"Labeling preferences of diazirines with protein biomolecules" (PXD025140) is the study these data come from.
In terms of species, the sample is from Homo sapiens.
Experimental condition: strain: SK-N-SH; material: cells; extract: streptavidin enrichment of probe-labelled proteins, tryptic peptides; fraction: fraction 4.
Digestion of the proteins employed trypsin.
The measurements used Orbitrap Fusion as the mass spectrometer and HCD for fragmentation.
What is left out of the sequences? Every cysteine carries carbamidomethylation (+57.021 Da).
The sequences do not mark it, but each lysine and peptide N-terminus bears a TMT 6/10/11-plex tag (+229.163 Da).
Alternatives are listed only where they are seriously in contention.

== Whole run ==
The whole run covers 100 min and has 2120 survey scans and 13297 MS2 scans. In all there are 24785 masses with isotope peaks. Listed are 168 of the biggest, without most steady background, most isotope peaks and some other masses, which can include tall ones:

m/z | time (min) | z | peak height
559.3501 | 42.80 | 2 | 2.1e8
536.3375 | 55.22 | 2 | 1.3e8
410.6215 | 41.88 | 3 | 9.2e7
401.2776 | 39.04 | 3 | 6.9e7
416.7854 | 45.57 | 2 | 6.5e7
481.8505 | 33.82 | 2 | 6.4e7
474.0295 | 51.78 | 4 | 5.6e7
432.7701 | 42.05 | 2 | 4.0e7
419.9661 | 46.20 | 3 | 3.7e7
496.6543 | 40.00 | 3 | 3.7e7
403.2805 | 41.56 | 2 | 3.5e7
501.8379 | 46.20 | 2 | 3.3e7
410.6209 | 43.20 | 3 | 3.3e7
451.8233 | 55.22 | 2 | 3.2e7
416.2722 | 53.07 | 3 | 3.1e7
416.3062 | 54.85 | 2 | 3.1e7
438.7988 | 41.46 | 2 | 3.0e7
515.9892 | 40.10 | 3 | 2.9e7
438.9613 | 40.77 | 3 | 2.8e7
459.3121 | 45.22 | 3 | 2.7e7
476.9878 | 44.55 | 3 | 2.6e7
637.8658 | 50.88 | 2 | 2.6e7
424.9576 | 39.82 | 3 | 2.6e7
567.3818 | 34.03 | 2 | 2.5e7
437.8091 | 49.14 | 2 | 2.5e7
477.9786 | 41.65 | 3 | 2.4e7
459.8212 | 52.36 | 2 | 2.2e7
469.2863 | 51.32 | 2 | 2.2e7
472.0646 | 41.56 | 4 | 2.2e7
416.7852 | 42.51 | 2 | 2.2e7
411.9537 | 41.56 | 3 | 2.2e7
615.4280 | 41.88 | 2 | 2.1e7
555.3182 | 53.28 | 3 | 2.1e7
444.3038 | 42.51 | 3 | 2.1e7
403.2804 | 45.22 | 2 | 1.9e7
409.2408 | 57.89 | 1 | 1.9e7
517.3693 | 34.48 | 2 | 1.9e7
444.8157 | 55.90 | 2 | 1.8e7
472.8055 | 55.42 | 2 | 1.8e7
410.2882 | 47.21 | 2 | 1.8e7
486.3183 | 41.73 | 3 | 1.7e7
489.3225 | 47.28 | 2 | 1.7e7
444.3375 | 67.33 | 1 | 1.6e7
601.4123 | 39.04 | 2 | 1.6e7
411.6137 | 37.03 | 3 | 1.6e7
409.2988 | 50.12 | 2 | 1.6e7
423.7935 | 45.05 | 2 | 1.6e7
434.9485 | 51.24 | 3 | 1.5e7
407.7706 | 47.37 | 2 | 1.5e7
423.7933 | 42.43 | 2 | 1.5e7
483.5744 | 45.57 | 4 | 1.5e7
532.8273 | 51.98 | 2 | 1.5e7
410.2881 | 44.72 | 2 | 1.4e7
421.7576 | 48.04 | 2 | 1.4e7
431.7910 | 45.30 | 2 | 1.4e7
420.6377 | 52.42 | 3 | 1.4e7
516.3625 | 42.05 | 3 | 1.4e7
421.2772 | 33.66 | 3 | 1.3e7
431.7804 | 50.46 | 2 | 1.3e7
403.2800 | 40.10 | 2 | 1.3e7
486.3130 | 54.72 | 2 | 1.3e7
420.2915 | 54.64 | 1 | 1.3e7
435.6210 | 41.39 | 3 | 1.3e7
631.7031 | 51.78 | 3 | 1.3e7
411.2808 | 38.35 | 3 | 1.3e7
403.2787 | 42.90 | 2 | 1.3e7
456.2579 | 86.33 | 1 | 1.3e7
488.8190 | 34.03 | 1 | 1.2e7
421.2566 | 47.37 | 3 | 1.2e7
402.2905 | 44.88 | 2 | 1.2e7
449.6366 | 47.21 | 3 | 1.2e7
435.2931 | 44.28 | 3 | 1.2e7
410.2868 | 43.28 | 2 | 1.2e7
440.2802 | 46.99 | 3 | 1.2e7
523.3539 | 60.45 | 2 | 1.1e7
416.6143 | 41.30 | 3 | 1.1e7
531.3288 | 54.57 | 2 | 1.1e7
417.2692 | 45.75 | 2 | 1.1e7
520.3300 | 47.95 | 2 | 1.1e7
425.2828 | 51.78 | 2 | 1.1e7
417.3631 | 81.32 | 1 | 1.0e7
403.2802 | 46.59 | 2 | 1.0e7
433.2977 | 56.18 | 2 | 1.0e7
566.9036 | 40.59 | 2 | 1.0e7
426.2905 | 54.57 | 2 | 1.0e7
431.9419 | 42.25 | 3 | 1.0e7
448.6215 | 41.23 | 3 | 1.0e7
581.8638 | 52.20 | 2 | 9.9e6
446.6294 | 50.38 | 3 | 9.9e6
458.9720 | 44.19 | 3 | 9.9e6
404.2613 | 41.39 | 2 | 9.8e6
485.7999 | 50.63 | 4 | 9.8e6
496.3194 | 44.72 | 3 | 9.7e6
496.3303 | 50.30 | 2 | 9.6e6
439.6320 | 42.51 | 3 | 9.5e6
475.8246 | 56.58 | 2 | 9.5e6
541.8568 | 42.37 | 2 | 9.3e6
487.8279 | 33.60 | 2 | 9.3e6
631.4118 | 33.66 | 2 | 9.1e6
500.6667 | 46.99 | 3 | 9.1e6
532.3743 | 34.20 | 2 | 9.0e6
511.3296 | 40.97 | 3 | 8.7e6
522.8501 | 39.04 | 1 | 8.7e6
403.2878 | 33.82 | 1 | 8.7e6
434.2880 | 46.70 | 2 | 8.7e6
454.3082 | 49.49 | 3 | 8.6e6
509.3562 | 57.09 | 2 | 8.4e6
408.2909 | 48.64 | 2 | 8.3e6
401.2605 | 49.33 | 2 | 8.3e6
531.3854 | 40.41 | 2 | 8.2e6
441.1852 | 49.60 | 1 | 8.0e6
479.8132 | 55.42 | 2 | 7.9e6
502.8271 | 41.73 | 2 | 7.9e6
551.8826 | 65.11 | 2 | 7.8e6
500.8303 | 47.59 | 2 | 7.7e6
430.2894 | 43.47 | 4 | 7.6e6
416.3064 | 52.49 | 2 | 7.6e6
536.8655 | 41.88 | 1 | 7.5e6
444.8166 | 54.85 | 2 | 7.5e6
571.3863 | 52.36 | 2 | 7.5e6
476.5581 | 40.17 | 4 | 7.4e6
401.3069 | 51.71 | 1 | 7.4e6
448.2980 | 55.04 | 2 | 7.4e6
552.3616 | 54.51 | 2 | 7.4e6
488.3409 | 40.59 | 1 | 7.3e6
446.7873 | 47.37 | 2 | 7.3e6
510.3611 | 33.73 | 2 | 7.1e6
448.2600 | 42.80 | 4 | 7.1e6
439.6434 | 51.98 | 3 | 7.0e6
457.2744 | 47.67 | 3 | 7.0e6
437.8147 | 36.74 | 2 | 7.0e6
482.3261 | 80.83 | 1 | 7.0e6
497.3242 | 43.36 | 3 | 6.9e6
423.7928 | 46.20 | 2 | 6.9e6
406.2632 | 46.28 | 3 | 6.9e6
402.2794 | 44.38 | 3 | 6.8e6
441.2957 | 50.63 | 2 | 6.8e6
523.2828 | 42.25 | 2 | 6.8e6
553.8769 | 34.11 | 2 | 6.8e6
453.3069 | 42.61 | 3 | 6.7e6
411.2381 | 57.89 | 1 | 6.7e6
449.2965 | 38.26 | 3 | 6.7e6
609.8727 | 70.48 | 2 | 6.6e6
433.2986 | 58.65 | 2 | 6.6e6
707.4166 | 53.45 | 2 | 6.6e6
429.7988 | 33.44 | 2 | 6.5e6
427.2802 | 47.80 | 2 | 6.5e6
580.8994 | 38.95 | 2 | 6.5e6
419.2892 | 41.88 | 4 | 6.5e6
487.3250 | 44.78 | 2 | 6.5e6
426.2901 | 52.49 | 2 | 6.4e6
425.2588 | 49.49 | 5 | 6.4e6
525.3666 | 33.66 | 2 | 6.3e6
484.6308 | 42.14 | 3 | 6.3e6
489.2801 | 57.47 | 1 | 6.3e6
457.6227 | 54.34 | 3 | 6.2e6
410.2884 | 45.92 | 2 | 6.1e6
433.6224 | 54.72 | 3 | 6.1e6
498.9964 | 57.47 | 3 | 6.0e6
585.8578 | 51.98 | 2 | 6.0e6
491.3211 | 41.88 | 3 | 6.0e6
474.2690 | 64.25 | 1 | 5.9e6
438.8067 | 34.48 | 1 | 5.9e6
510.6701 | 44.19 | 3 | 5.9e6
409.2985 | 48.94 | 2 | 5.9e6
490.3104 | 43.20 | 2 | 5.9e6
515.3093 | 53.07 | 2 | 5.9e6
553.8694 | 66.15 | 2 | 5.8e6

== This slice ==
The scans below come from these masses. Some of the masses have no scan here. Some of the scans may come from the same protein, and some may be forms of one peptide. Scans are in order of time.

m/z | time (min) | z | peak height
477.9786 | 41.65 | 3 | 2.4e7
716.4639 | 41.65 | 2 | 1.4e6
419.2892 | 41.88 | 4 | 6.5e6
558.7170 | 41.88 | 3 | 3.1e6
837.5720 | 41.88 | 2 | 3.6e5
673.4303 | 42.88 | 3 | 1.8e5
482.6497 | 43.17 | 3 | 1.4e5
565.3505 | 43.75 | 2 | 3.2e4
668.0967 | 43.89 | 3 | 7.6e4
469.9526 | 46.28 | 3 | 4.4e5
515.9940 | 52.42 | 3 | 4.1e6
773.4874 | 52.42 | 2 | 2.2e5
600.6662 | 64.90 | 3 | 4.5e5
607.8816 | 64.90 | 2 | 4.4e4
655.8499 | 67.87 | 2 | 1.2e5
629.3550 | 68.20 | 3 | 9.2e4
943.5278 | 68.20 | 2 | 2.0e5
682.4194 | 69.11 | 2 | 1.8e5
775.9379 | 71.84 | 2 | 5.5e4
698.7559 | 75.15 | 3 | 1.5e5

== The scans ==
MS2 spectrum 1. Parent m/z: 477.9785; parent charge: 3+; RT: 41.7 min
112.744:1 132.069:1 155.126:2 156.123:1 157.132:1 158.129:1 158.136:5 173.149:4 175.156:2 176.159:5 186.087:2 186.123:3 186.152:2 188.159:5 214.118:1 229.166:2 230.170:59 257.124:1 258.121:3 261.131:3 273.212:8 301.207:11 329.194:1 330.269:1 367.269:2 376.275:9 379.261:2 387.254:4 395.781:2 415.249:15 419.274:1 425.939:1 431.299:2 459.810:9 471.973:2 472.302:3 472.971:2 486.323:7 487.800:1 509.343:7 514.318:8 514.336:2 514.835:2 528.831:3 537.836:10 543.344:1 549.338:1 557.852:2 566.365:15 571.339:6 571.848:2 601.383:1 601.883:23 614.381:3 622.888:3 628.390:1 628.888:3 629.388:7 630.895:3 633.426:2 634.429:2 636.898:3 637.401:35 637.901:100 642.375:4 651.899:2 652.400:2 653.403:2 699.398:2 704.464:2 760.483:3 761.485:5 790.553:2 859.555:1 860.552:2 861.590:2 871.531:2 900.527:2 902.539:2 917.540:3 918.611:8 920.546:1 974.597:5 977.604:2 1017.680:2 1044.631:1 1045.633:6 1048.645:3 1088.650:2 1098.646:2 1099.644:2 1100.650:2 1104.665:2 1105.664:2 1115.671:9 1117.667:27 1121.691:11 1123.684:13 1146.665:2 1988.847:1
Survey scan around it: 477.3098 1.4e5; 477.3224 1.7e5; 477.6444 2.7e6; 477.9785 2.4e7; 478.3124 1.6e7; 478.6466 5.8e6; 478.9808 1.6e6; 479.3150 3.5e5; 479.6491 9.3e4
Likeliest peptide: ANVGAGKK (0.99)
Protein: Small ribosomal subunit protein eS24 (RPS24, P62847)
Labelled peaks:
  376.275 y1+
  367.269 y2++
  790.553 y3+
  395.781 y3++
  861.590 y4+
  431.299 y4++
  918.611 y5+
  459.810 y5++
  1017.680 y6+
  509.343 y6++
  566.365 y7++
  301.207 b1+
  415.249 b2+
  514.318 b3+
  571.339 b4+
  642.375 b5+
  699.398 b6+
  528.831 b7++
  557.852 y7-NH3++
  273.212 a1+
  387.254 a2+
  486.323 a3+
  543.344 a4+
  614.381 a5+
  471.973 prec-H2O+++
  472.302 prec-NH3+++
  186.087 int. GAG
  230.170 intact tag

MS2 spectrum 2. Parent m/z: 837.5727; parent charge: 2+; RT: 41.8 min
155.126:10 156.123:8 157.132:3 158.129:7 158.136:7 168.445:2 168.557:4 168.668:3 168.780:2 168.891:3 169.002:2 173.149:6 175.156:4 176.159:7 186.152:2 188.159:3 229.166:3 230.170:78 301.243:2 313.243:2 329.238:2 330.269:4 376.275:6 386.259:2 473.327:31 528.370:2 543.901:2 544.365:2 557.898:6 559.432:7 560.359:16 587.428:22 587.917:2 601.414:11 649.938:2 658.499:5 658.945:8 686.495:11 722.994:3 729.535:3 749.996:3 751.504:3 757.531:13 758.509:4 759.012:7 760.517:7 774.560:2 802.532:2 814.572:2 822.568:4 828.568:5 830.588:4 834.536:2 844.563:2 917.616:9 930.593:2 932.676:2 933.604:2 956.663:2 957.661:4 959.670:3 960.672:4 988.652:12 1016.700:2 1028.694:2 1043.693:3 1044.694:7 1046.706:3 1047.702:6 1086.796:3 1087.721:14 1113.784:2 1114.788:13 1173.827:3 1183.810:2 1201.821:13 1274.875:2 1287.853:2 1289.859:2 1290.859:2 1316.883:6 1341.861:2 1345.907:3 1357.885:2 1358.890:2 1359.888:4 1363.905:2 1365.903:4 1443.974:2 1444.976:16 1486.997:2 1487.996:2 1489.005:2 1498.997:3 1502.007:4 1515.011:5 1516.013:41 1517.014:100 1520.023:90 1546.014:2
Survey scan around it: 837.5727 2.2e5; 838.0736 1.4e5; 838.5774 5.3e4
Likeliest peptide: KVAKSPK (0.99)
Protein: Histone H1.2 (H1-2, P16403) (or a close relative)
Labelled peaks:
  376.275 y1+
  473.327 y2+
  560.359 y3+
  917.616 y4+
  988.652 y5+
  1087.721 y6+
  544.365 y6++
  587.428 b1+
  686.495 b2+
  757.531 b3+
  1114.788 b4+
  557.898 b4++
  1201.821 b5+
  601.414 b5++
  649.938 b6++
  1183.810 b5-H2O+
  559.432 a1+
  658.499 a2+
  729.535 a3+
  1086.796 a4+
  1173.827 a5+
  828.568 prec-H2O++
  528.370 int. VAK
  230.170 intact tag

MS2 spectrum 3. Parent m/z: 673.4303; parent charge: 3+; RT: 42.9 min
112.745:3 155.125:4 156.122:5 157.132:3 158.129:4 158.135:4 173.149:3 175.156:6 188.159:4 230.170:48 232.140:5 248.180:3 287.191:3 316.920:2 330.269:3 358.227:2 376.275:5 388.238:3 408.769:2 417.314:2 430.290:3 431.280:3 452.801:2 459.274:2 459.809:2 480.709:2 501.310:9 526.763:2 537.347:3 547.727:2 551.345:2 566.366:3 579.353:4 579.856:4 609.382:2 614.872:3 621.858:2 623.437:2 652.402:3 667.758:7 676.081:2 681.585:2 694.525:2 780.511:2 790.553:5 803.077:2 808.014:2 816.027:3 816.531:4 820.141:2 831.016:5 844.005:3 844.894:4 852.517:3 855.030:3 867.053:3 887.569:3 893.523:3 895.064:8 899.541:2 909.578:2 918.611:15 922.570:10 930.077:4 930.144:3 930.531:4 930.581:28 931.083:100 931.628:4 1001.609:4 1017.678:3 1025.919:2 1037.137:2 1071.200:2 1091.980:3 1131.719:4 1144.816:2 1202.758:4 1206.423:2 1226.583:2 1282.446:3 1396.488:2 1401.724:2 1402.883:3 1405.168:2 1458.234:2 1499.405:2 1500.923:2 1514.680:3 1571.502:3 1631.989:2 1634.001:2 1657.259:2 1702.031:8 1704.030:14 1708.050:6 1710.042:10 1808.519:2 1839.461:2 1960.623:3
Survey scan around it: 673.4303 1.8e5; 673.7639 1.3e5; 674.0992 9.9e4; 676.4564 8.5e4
Compared with scan 1, this peptide measures about 586.36 Da heavier. Recurring here: scan 1's y1+, y3+, y5+, y5++, y6+ and y7++. Shifted by that mass: that scan's b1+ to 887.569 (b5+ here), b2+ to 1001.609 (b6+ here).
Likeliest peptide: GTAKANVGAGKK (0.99)
Protein: Small ribosomal subunit protein eS24 (RPS24, P62847)
Labelled peaks:
  376.275 y1+
  790.553 y3+
  918.611 y5+
  459.809 y5++
  1017.678 y6+
  1131.719 y7+
  566.366 y7++
  1202.758 y8+
  780.511 y9++
  816.027 y10++
  287.191 b1+
  388.238 b2+
  459.274 b3+
  816.531 b4+
  408.769 b4++
  887.569 b5+
  1001.609 b6+
  501.310 b6++
  579.353 b8++
  614.872 b9++
  431.280 a3+
  667.758 prec-NH3+++
  230.170 intact tag
  579.856 b8++ isotope

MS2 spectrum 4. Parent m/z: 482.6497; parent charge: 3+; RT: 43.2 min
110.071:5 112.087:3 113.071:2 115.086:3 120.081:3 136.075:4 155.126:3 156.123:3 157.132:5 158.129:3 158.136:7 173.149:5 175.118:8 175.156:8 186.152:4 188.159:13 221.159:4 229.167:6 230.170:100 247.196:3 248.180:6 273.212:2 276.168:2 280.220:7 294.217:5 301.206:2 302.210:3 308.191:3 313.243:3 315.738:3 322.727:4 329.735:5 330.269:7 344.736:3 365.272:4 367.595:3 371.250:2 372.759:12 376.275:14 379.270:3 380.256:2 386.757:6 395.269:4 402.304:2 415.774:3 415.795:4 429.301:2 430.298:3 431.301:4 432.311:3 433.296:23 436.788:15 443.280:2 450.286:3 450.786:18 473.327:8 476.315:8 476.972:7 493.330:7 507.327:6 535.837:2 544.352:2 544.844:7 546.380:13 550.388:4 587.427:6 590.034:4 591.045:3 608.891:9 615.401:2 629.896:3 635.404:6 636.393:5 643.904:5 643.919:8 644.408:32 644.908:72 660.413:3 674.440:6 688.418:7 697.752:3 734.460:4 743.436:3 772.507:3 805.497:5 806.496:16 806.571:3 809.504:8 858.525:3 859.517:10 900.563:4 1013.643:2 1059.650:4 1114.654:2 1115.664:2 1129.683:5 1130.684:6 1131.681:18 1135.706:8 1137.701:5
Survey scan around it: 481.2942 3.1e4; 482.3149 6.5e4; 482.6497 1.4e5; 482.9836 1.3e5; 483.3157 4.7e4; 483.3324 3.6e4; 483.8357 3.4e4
Likeliest peptide: KGQQIGK (0.99)
Protein: Ribosomal protein uL24-like (RPL26L1, Q9UNX3) (or a close relative)
Labelled peaks:
  376.275 y1+
  433.296 y2+
  546.380 y3+
  674.440 y4+
  859.517 y6+
  587.427 b1+
  294.217 b1++
  322.727 b2++
  772.507 b3+
  386.757 b3++
  900.563 b4+
  450.786 b4++
  1013.643 b5+
  507.327 b5++
  535.837 b6++
  476.972 prec-NH3+++
  230.170 intact tag

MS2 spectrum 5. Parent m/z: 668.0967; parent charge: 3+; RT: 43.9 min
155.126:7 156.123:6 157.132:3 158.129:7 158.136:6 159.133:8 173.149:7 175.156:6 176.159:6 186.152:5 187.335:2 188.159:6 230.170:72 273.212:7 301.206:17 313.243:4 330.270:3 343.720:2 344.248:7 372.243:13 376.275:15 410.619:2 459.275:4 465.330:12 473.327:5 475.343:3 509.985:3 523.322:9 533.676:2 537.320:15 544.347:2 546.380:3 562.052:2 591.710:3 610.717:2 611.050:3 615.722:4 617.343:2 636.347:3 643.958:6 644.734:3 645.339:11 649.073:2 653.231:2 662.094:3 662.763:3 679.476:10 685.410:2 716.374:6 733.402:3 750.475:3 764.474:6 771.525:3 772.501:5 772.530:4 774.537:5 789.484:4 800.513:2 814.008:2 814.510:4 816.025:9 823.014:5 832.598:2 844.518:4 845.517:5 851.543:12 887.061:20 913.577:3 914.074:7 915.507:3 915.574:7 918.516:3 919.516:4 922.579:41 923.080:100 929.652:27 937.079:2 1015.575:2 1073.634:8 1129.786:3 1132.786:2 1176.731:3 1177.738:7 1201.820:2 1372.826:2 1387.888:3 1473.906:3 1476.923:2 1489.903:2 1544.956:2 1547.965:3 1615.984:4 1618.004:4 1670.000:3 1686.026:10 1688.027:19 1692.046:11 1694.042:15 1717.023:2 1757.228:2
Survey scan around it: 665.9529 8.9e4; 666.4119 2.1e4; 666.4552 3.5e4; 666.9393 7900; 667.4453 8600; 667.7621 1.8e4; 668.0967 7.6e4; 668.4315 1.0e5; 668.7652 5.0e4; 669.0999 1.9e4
Likeliest peptide: AASGEAKPKVK (0.99)
Protein: Histone H1.2 (H1-2, P16403)
Labelled peaks:
  376.275 y1+
  475.343 y2+
  832.598 y3+
  929.652 y4+
  465.330 y4++
  643.958 y5++
  679.476 y6++
  772.501 y8++
  816.025 y9++
  544.347 y9+++
  851.543 y10++
  301.206 b1+
  372.243 b2+
  459.275 b3+
  645.339 b5+
  716.374 b6+
  1073.634 b7+
  537.320 b7++
  764.474 b9++
  814.008 b10++
  273.212 a1+
  344.248 a2+
  617.343 a5+
  662.094 prec-H2O+++
  230.170 intact tag
  814.510 b10++ isotope

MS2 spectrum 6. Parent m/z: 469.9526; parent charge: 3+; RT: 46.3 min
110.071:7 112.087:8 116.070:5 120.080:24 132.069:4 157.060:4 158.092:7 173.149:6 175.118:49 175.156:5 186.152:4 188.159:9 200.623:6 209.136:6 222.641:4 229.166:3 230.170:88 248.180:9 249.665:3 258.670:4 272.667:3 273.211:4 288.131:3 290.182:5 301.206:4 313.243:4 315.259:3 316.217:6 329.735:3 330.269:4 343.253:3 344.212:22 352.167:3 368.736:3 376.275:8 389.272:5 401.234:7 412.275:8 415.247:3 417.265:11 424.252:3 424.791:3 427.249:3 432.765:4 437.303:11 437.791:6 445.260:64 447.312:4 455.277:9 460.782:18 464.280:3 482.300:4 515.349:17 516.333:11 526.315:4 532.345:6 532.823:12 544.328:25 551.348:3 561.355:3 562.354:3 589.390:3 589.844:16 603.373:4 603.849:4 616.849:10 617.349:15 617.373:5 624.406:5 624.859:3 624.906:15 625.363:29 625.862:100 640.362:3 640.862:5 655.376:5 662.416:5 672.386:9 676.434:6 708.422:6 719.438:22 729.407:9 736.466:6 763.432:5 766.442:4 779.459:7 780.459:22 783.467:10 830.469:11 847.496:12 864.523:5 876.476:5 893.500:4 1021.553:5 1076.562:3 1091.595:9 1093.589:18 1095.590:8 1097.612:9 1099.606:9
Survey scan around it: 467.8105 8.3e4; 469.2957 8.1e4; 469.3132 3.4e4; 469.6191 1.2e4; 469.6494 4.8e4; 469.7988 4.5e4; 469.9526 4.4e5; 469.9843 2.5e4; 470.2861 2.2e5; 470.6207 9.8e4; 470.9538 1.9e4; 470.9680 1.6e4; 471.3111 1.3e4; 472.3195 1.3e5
Likeliest peptide: NTVQGFKR (0.95)
Protein: Heat shock 70 kDa protein 4 (HSPA4, P34932)
Labelled peaks:
  175.118 y1+
  736.466 y4+
  368.736 y4++
  864.523 y5+
  432.765 y5++
  482.300 y6++
  532.823 y7++
  344.212 b1+
  445.260 b2+
  544.328 b3+
  672.386 b4+
  729.407 b5+
  876.476 b6+
  617.373 b7++
  158.092 y1-NH3+
  515.349 y2-NH3+
  662.416 y3-NH3+
  719.438 y4-NH3+
  847.496 y5-NH3+
  424.252 y5-NH3++
  427.249 b2-H2O+
  526.315 b3-H2O+
  316.217 a1+
  417.265 a2+
  516.333 a3+
  464.280 prec-NH3+++
  562.354 int. GFK
  112.087 R-NH3 immonium
  120.080 F immonium
  230.170 intact tag

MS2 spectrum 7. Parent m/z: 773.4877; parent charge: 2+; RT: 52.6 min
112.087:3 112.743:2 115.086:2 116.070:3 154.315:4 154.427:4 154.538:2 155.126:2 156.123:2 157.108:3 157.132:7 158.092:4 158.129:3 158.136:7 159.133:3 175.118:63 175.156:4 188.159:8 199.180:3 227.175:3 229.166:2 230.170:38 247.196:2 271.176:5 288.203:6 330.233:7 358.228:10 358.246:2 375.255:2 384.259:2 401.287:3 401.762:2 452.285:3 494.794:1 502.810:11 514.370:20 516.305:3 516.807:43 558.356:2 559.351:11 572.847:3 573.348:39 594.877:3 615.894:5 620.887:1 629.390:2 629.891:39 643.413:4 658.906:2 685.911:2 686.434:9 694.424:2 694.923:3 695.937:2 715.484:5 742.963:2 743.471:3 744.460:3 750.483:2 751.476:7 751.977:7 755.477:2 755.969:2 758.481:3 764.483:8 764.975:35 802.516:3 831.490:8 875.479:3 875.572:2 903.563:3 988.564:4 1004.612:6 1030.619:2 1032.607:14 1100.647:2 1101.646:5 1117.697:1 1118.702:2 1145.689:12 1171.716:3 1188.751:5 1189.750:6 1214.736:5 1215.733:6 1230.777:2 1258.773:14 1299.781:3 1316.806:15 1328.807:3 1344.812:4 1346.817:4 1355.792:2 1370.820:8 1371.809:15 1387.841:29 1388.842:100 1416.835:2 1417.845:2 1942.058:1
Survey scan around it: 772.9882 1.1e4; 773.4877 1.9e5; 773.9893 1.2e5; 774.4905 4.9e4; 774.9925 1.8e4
Likeliest peptide: QKSTELLIR (0.99)
Protein: Histone H3.1 (H3C1, P68431) (or a close relative)
Labelled peaks:
  175.118 y1+
  288.203 y2+
  401.287 y3+
  514.370 y4+
  643.413 y5+
  744.460 y6+
  831.490 y7+
  1188.751 y8+
  594.877 y8++
  358.228 b1+
  715.484 b2+
  802.516 b3+
  903.563 b4+
  452.285 b4++
  1032.607 b5+
  516.807 b5++
  1145.689 b6+
  573.348 b6++
  1258.773 b7+
  629.891 b7++
  686.434 b8++
  157.108 y1-H2O+
  158.092 y1-NH3+
  271.176 y2-NH3+
  384.259 y3-NH3+
  1171.716 y8-NH3+
  620.887 b7-H2O++
  330.233 a1+
  875.572 a4+
  1004.612 a5+
  1117.697 a6+
  1230.777 a7+
  764.483 prec-H2O++
  764.975 prec-NH3++
  199.180 int. LL-CO
  227.175 int. LL
  112.087 R-NH3 immonium
  230.170 intact tag
  1189.750 y8+ isotope

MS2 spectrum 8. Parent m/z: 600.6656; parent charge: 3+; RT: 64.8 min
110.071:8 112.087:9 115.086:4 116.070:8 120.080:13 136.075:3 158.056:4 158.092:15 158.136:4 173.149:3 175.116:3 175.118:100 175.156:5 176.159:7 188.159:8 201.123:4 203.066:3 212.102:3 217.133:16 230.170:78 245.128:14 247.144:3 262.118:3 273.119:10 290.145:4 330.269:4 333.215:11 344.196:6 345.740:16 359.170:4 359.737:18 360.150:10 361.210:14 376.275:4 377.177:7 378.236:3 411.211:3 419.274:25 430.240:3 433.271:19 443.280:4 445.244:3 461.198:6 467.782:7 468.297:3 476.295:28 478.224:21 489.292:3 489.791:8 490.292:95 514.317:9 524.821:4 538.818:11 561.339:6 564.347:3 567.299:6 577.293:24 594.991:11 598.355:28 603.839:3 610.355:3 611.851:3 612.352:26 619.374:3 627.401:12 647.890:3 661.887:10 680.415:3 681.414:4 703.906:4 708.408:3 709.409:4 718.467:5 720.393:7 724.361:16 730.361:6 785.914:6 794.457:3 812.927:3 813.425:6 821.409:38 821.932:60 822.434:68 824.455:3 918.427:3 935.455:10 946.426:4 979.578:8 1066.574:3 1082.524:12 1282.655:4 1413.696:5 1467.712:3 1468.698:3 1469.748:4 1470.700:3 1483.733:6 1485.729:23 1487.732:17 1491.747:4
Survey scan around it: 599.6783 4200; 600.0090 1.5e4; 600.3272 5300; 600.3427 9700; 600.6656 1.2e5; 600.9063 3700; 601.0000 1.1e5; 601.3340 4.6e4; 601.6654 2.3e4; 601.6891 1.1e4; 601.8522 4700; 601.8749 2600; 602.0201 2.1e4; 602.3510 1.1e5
Likeliest peptide: MKFNPFVTSDR (0.99)
Protein: Ribosomal protein uL24-like (RPL26L1, Q9UNX3) (or a close relative)
Labelled peaks:
  175.118 y1+
  290.145 y2+
  377.177 y3+
  478.224 y4+
  577.293 y5+
  724.361 y6+
  821.409 y7+
  411.211 y7++
  935.455 y8+
  1082.524 y9+
  720.393 y10++
  361.210 b1+
  718.467 b2+
  359.737 b2++
  433.271 b3++
  979.578 b4+
  490.292 b4++
  538.818 b5++
  612.352 b6++
  661.887 b7++
  158.092 y1-NH3+
  273.119 y2-NH3+
  359.170 y3-H2O+
  360.150 y3-NH3+
  461.198 y4-NH3+
  918.427 y8-NH3+
  603.839 b6-NH3++
  333.215 a1+
  594.991 prec-NH3+++
  201.123 int. VT
  203.066 int. SD
  212.102 int. NP
  217.133 int. PF-CO
  245.128 int. PF
  247.144 int. FV
  262.118 int. FN
  344.196 int. PFV
  445.244 int. PFVT
  619.374 int. KFN
  112.087 R-NH3 immonium
  120.080 F immonium
  230.170 intact tag

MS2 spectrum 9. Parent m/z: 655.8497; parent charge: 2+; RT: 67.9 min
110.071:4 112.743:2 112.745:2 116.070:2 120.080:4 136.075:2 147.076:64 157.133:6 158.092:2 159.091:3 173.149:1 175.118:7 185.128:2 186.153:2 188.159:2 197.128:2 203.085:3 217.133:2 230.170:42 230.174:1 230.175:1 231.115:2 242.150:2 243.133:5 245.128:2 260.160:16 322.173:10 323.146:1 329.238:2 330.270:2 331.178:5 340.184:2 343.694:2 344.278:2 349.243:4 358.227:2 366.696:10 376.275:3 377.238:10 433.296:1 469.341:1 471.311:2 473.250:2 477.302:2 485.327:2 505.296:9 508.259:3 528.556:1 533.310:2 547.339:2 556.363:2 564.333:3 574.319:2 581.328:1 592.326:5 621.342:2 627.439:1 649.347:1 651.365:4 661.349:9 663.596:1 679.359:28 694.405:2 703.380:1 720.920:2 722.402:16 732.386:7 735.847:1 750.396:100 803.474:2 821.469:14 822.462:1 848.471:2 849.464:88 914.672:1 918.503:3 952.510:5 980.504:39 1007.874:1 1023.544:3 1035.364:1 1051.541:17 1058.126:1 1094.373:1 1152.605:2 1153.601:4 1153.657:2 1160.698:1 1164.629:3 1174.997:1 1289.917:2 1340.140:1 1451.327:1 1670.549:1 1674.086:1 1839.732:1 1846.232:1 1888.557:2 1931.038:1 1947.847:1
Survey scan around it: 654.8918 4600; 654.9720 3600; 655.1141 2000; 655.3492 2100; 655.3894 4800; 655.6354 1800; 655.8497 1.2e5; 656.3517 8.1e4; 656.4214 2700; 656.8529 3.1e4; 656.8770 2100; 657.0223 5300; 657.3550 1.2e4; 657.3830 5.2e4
Likeliest peptide: FQSSAVMALQ (0.99)
Protein: Histone H3.1 (H3C1, P68431) (or a close relative)
Labelled peaks:
  147.076 y1+
  260.160 y2+
  377.238 b1+
  505.296 b2+
  592.326 b3+
  679.359 b4+
  750.396 b5+
  849.464 b6+
  980.504 b7+
  1051.541 b8+
  1164.629 b9+
  242.150 y2-H2O+
  243.133 y2-NH3+
  574.319 b3-H2O+
  661.349 b4-H2O+
  732.386 b5-H2O+
  349.243 a1+
  477.302 a2+
  564.333 a3+
  651.365 a4+
  722.402 a5+
  821.469 a6+
  952.510 a7+
  1023.544 a8+
  157.133 int. AL-CO
  185.128 int. AL
  203.085 int. MA
  231.115 int. VM
  120.080 F immonium
  230.170 intact tag
  822.462 a6+ isotope

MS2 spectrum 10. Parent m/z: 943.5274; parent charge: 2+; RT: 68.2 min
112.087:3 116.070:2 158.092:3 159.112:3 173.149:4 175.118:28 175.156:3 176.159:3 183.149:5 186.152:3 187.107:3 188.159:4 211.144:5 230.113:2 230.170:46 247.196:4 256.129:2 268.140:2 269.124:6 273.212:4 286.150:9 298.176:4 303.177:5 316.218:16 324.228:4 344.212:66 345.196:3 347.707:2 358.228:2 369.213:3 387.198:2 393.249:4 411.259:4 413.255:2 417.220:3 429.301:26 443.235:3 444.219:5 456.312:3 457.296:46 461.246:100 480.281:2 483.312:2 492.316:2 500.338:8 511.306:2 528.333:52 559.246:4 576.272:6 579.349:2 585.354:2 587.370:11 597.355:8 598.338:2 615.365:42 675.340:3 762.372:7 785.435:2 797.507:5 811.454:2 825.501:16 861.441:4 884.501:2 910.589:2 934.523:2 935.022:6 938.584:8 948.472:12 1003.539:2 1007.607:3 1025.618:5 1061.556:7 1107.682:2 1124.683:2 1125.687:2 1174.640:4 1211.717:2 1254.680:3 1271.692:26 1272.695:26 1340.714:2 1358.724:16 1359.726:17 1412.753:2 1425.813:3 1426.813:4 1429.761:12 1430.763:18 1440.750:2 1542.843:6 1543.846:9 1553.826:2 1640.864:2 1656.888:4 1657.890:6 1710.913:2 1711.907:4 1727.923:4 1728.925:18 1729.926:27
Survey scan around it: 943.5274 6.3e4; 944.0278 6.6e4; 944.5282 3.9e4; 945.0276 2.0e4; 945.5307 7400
Likeliest peptide: NLASPLLSVSVDGTQR (0.99)
Protein: Propionyl-CoA carboxylase alpha chain, mitochondrial (PCCA, P05165)
Labelled peaks:
  175.118 y1+
  303.177 y2+
  461.246 y4+
  576.272 y5+
  675.340 y6+
  762.372 y7+
  861.441 y8+
  948.472 y9+
  1061.556 y10+
  1174.640 y11+
  1271.692 y12+
  1358.724 y13+
  1429.761 y14+
  1542.843 y15+
  344.212 b1+
  457.296 b2+
  528.333 b3+
  615.365 b4+
  825.501 b6+
  938.584 b7+
  1025.618 b8+
  1124.683 b9+
  1211.717 b10+
  1425.813 b12+
  158.092 y1-NH3+
  286.150 y2-NH3+
  387.198 y3-NH3+
  443.235 y4-H2O+
  444.219 y4-NH3+
  559.246 y5-NH3+
  1340.714 y13-H2O+
  511.306 b3-NH3+
  597.355 b4-H2O+
  598.338 b4-NH3+
  1007.607 b8-H2O+
  316.218 a1+
  429.301 a2+
  500.338 a3+
  587.370 a4+
  797.507 a6+
  910.589 a7+
  934.523 prec-H2O++
  935.022 prec-NH3++
  159.112 int. SV-CO
  183.149 int. PL-CO
  187.107 int. SV
  211.144 int. PL
  230.113 int. TQ
  256.129 int. ASP
  298.176 int. SPL
  324.228 int. PLL
  369.213 int. LASP
  411.259 int. SPLL
  112.087 R-NH3 immonium
  230.170 intact tag
  1125.687 b9+ isotope
  1272.695 y12+ isotope
  1359.726 y13+ isotope
  1426.813 b12+ isotope
  1430.763 y14+ isotope
  1543.846 y15+ isotope

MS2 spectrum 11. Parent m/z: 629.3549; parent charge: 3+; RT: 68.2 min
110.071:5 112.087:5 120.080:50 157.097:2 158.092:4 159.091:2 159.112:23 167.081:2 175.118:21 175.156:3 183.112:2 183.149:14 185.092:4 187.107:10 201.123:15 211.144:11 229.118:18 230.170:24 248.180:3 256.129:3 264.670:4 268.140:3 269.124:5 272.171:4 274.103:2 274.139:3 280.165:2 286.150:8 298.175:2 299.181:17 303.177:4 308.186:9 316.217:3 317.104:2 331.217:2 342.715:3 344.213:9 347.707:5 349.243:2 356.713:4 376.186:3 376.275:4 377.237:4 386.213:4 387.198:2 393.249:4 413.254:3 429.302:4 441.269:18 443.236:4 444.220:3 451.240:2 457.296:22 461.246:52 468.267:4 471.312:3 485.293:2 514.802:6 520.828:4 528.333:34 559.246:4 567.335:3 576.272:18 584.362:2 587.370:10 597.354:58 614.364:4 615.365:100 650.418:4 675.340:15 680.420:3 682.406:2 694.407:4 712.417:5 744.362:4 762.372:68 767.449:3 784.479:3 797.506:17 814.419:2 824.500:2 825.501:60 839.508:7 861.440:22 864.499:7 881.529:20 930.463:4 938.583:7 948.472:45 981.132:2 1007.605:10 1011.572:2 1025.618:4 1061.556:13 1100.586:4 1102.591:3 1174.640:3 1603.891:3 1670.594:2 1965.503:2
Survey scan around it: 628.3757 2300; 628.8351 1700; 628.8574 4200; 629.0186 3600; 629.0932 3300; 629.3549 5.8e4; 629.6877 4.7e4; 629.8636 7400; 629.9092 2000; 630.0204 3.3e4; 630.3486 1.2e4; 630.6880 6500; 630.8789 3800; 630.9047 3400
Same neutral mass as scan 10, in a different charge state and at about the same time. The peaks in common include scan 10's y4+, y5+, y6+, y7+, y8+, y9+, y10+ and y11+.
Likeliest peptide: NLASPLLSVSVDGTQR (0.99)
Protein: Propionyl-CoA carboxylase alpha chain, mitochondrial (PCCA, P05165)
Labelled peaks:
  175.118 y1+
  303.177 y2+
  461.246 y4+
  576.272 y5+
  675.340 y6+
  762.372 y7+
  861.440 y8+
  948.472 y9+
  1061.556 y10+
  1174.640 y11+
  344.213 b1+
  457.296 b2+
  528.333 b3+
  615.365 b4+
  712.417 b5+
  825.501 b6+
  938.583 b7+
  1025.618 b8+
  158.092 y1-NH3+
  286.150 y2-NH3+
  386.213 y3-H2O+
  387.198 y3-NH3+
  443.236 y4-H2O+
  444.220 y4-NH3+
  559.246 y5-NH3+
  744.362 y7-H2O+
  930.463 y9-H2O+
  597.354 b4-H2O+
  694.407 b5-H2O+
  1007.605 b8-H2O+
  316.217 a1+
  429.302 a2+
  587.370 a4+
  797.506 a6+
  157.097 int. SP-CO
  159.112 int. SV-CO
  167.081 int. SP-H2O
  183.112 int. LS-H2O
  183.149 int. PL-CO
  185.092 int. SP
  187.107 int. SV
  201.123 int. LS
  211.144 int. PL
  256.129 int. ASP
  274.103 int. DGT
  274.139 int. SVS
  280.165 int. SPL-H2O
  298.175 int. SPL
  112.087 R-NH3 immonium
  230.170 intact tag

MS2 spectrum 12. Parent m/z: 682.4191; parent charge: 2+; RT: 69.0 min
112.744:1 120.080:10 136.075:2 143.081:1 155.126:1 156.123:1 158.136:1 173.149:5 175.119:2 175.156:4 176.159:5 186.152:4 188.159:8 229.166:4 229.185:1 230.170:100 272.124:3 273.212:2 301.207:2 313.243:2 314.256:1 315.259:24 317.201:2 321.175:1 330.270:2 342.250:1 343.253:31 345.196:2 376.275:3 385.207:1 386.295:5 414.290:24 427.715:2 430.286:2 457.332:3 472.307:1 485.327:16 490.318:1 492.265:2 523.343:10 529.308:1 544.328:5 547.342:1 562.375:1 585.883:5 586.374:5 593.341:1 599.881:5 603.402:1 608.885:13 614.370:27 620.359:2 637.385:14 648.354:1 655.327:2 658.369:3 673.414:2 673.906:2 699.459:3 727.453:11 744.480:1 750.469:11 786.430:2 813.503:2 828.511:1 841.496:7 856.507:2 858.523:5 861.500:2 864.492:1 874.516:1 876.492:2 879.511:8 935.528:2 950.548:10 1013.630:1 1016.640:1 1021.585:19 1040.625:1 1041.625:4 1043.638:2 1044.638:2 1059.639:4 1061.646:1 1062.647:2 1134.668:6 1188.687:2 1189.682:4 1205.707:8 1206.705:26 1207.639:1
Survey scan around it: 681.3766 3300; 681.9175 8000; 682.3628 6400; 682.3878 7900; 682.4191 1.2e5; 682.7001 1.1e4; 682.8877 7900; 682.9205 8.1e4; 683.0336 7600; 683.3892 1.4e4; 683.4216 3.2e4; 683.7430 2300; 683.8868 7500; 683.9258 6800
Likeliest peptide: LAAELNKF (0.99)
Protein: Propionyl-CoA carboxylase alpha chain, mitochondrial (PCCA, P05165)
Labelled peaks:
  523.343 y2+
  637.385 y3+
  750.469 y4+
  879.511 y5+
  950.548 y6+
  1021.585 y7+
  343.253 b1+
  414.290 b2+
  485.327 b3+
  614.370 b4+
  727.453 b5+
  841.496 b6+
  599.881 b7++
  620.359 y3-NH3+
  861.500 y5-H2O+
  315.259 a1+
  386.295 a2+
  457.332 a3+
  586.374 a4+
  699.459 a5+
  813.503 a6+
  673.414 prec-H2O++
  673.906 prec-NH3++
  143.081 int. AA
  272.124 int. AAE
  385.207 int. AAEL
  472.307 int. NK
  120.080 F immonium
  230.170 intact tag

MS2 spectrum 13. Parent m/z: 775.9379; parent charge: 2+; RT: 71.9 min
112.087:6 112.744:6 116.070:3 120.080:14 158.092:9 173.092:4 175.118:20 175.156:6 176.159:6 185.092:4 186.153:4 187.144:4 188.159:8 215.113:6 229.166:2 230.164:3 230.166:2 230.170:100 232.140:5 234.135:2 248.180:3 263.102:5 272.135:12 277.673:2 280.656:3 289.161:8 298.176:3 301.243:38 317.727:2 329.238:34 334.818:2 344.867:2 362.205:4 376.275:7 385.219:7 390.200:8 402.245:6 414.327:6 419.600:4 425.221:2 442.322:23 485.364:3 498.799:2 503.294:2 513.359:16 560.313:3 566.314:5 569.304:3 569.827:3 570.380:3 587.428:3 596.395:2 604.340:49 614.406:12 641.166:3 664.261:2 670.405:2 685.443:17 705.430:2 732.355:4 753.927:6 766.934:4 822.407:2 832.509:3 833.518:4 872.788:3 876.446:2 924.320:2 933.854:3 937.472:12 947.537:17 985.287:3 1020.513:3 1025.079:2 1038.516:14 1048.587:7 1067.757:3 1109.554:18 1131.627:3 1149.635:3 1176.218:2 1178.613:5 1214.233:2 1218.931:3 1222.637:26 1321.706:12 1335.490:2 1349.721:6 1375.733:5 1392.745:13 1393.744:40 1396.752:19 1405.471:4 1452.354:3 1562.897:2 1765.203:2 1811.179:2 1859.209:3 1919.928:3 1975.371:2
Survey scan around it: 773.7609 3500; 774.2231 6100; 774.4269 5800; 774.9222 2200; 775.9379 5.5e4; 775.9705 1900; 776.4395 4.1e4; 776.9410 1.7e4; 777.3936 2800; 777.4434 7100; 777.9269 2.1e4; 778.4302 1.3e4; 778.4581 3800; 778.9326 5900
Likeliest peptide: VLATAFDTTLGGR (0.99)
Protein: Heat shock 70 kDa protein 4 (HSPA4, P34932)
Labelled peaks:
  175.118 y1+
  232.140 y2+
  289.161 y3+
  402.245 y4+
  503.294 y5+
  604.340 y6+
  937.472 y9+
  1038.516 y10+
  1109.554 y11+
  1222.637 y12+
  329.238 b1+
  442.322 b2+
  513.359 b3+
  614.406 b4+
  685.443 b5+
  832.509 b6+
  947.537 b7+
  1048.587 b8+
  1149.635 b9+
  158.092 y1-NH3+
  215.113 y2-NH3+
  272.135 y3-NH3+
  385.219 y4-NH3+
  1020.513 y10-H2O+
  596.395 b4-H2O+
  1131.627 b9-H2O+
  301.243 a1+
  414.327 a2+
  485.364 a3+
  766.934 prec-H2O++
  173.092 int. AT
  263.102 int. FD
  112.087 R-NH3 immonium
  120.080 F immonium
  230.170 intact tag

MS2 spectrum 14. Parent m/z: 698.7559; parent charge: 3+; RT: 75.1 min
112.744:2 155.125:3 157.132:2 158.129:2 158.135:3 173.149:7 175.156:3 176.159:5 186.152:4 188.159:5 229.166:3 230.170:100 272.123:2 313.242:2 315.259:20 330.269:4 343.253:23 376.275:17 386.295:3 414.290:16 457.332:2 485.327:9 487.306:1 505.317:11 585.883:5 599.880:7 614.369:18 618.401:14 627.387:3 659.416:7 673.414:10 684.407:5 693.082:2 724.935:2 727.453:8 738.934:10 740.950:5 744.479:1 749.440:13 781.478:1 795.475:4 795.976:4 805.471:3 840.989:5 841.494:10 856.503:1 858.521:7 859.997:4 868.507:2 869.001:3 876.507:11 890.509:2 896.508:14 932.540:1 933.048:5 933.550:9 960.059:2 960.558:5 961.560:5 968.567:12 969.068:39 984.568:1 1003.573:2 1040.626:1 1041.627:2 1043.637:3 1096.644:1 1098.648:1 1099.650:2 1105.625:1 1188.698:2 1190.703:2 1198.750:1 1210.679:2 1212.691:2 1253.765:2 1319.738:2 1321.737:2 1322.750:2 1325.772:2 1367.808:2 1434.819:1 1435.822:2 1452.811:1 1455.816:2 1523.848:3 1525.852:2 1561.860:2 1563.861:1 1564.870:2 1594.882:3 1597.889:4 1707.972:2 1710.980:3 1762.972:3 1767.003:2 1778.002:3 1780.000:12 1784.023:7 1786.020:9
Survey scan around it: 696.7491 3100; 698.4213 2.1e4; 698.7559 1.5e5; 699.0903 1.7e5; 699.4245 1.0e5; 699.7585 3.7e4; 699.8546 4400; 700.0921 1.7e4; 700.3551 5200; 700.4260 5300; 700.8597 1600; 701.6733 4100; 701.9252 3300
Compared with scan 12, the neutral mass is about 730.42 Da heavier. Recurring here: that scan's b1+, b2+, b3+, b4+, b5+, b6+ and b7++. Shifted by that mass: scan 12's y2+ to 1253.765 (y6+ here), y3+ to 1367.808 (y7+ here).
Likeliest peptide: LAAELNKFMLEK (0.99)
Protein: Propionyl-CoA carboxylase alpha chain, mitochondrial (PCCA, P05165)
Labelled peaks:
  376.275 y1+
  505.317 y2+
  618.401 y3+
  749.440 y4+
  896.508 y5+
  1253.765 y6+
  627.387 y6++
  1367.808 y7+
  684.407 y7++
  740.950 y8++
  805.471 y9++
  840.989 y10++
  876.507 y11++
  343.253 b1+
  414.290 b2+
  485.327 b3+
  614.369 b4+
  727.453 b5+
  841.494 b6+
  1198.750 b7+
  599.880 b7++
  673.414 b8++
  738.934 b9++
  795.475 b10++
  859.997 b11++
  487.306 y2-H2O+
  315.259 a1+
  386.295 a2+
  457.332 a3+
  693.082 prec-NH3+++
  272.123 int. AAE
  230.170 intact tag
  795.976 b10++ isotope

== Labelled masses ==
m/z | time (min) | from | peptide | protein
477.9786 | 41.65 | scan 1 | ANVGAGKK | RPS24
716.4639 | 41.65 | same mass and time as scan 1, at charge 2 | ANVGAGKK | RPS24
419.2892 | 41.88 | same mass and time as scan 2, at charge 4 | KVAKSPK | H1-2 (or a close relative)
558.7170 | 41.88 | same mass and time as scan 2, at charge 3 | KVAKSPK | H1-2 (or a close relative)
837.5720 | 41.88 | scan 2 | KVAKSPK | H1-2 (or a close relative)
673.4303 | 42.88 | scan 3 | GTAKANVGAGKK | RPS24
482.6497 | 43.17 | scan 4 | KGQQIGK | RPL26L1 (or a close relative)
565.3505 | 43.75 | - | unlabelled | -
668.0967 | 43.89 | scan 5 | AASGEAKPKVK | H1-2
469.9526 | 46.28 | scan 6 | NTVQGFKR | HSPA4
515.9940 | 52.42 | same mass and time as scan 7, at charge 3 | QKSTELLIR | H3C1 (or a close relative)
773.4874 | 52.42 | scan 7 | QKSTELLIR | H3C1 (or a close relative)
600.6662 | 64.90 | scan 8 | MKFNPFVTSDR | RPL26L1 (or a close relative)
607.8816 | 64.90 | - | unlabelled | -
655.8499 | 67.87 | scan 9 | FQSSAVMALQ | H3C1 (or a close relative)
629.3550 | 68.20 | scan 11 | NLASPLLSVSVDGTQR | PCCA
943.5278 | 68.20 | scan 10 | NLASPLLSVSVDGTQR | PCCA
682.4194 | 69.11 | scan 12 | LAAELNKF | PCCA
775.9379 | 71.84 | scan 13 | VLATAFDTTLGGR | HSPA4
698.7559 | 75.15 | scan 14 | LAAELNKFMLEK | PCCA

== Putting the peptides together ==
- Scans 1 and 3: 2 peptides of Small ribosomal subunit protein eS24 (RPS24, P62847). These scans cover residues 119-130 of its 133 residues.
- Scans 2 and 5: 2 peptides of Histone H1.2 (H1-2, P16403). These scans cover residues 111-121 and 169-175 of its 213 residues. 1 of the peptides could also come from a close relative.
- Scans 4 and 8: 2 peptides of Ribosomal protein uL24-like (RPL26L1, Q9UNX3). These scans cover residues 1-11 and 63-69 of its 145 residues. Each could also come from a close relative.
- Scans 6 and 13: 2 peptides of Heat shock 70 kDa protein 4 (HSPA4, P34932). These scans cover residues 62-69 and 222-234 of its 840 residues.
- Scans 7 and 9: 2 peptides of Histone H3.1 (H3C1, P68431). These scans cover residues 56-64 and 85-94 of its 136 residues. Each could also come from a close relative.
- Scans 10, 11, 12 and 14: 3 peptides of Propionyl-CoA carboxylase alpha chain, mitochondrial (PCCA, P05165). These scans cover residues 597-612 and 642-653 of its 728 residues.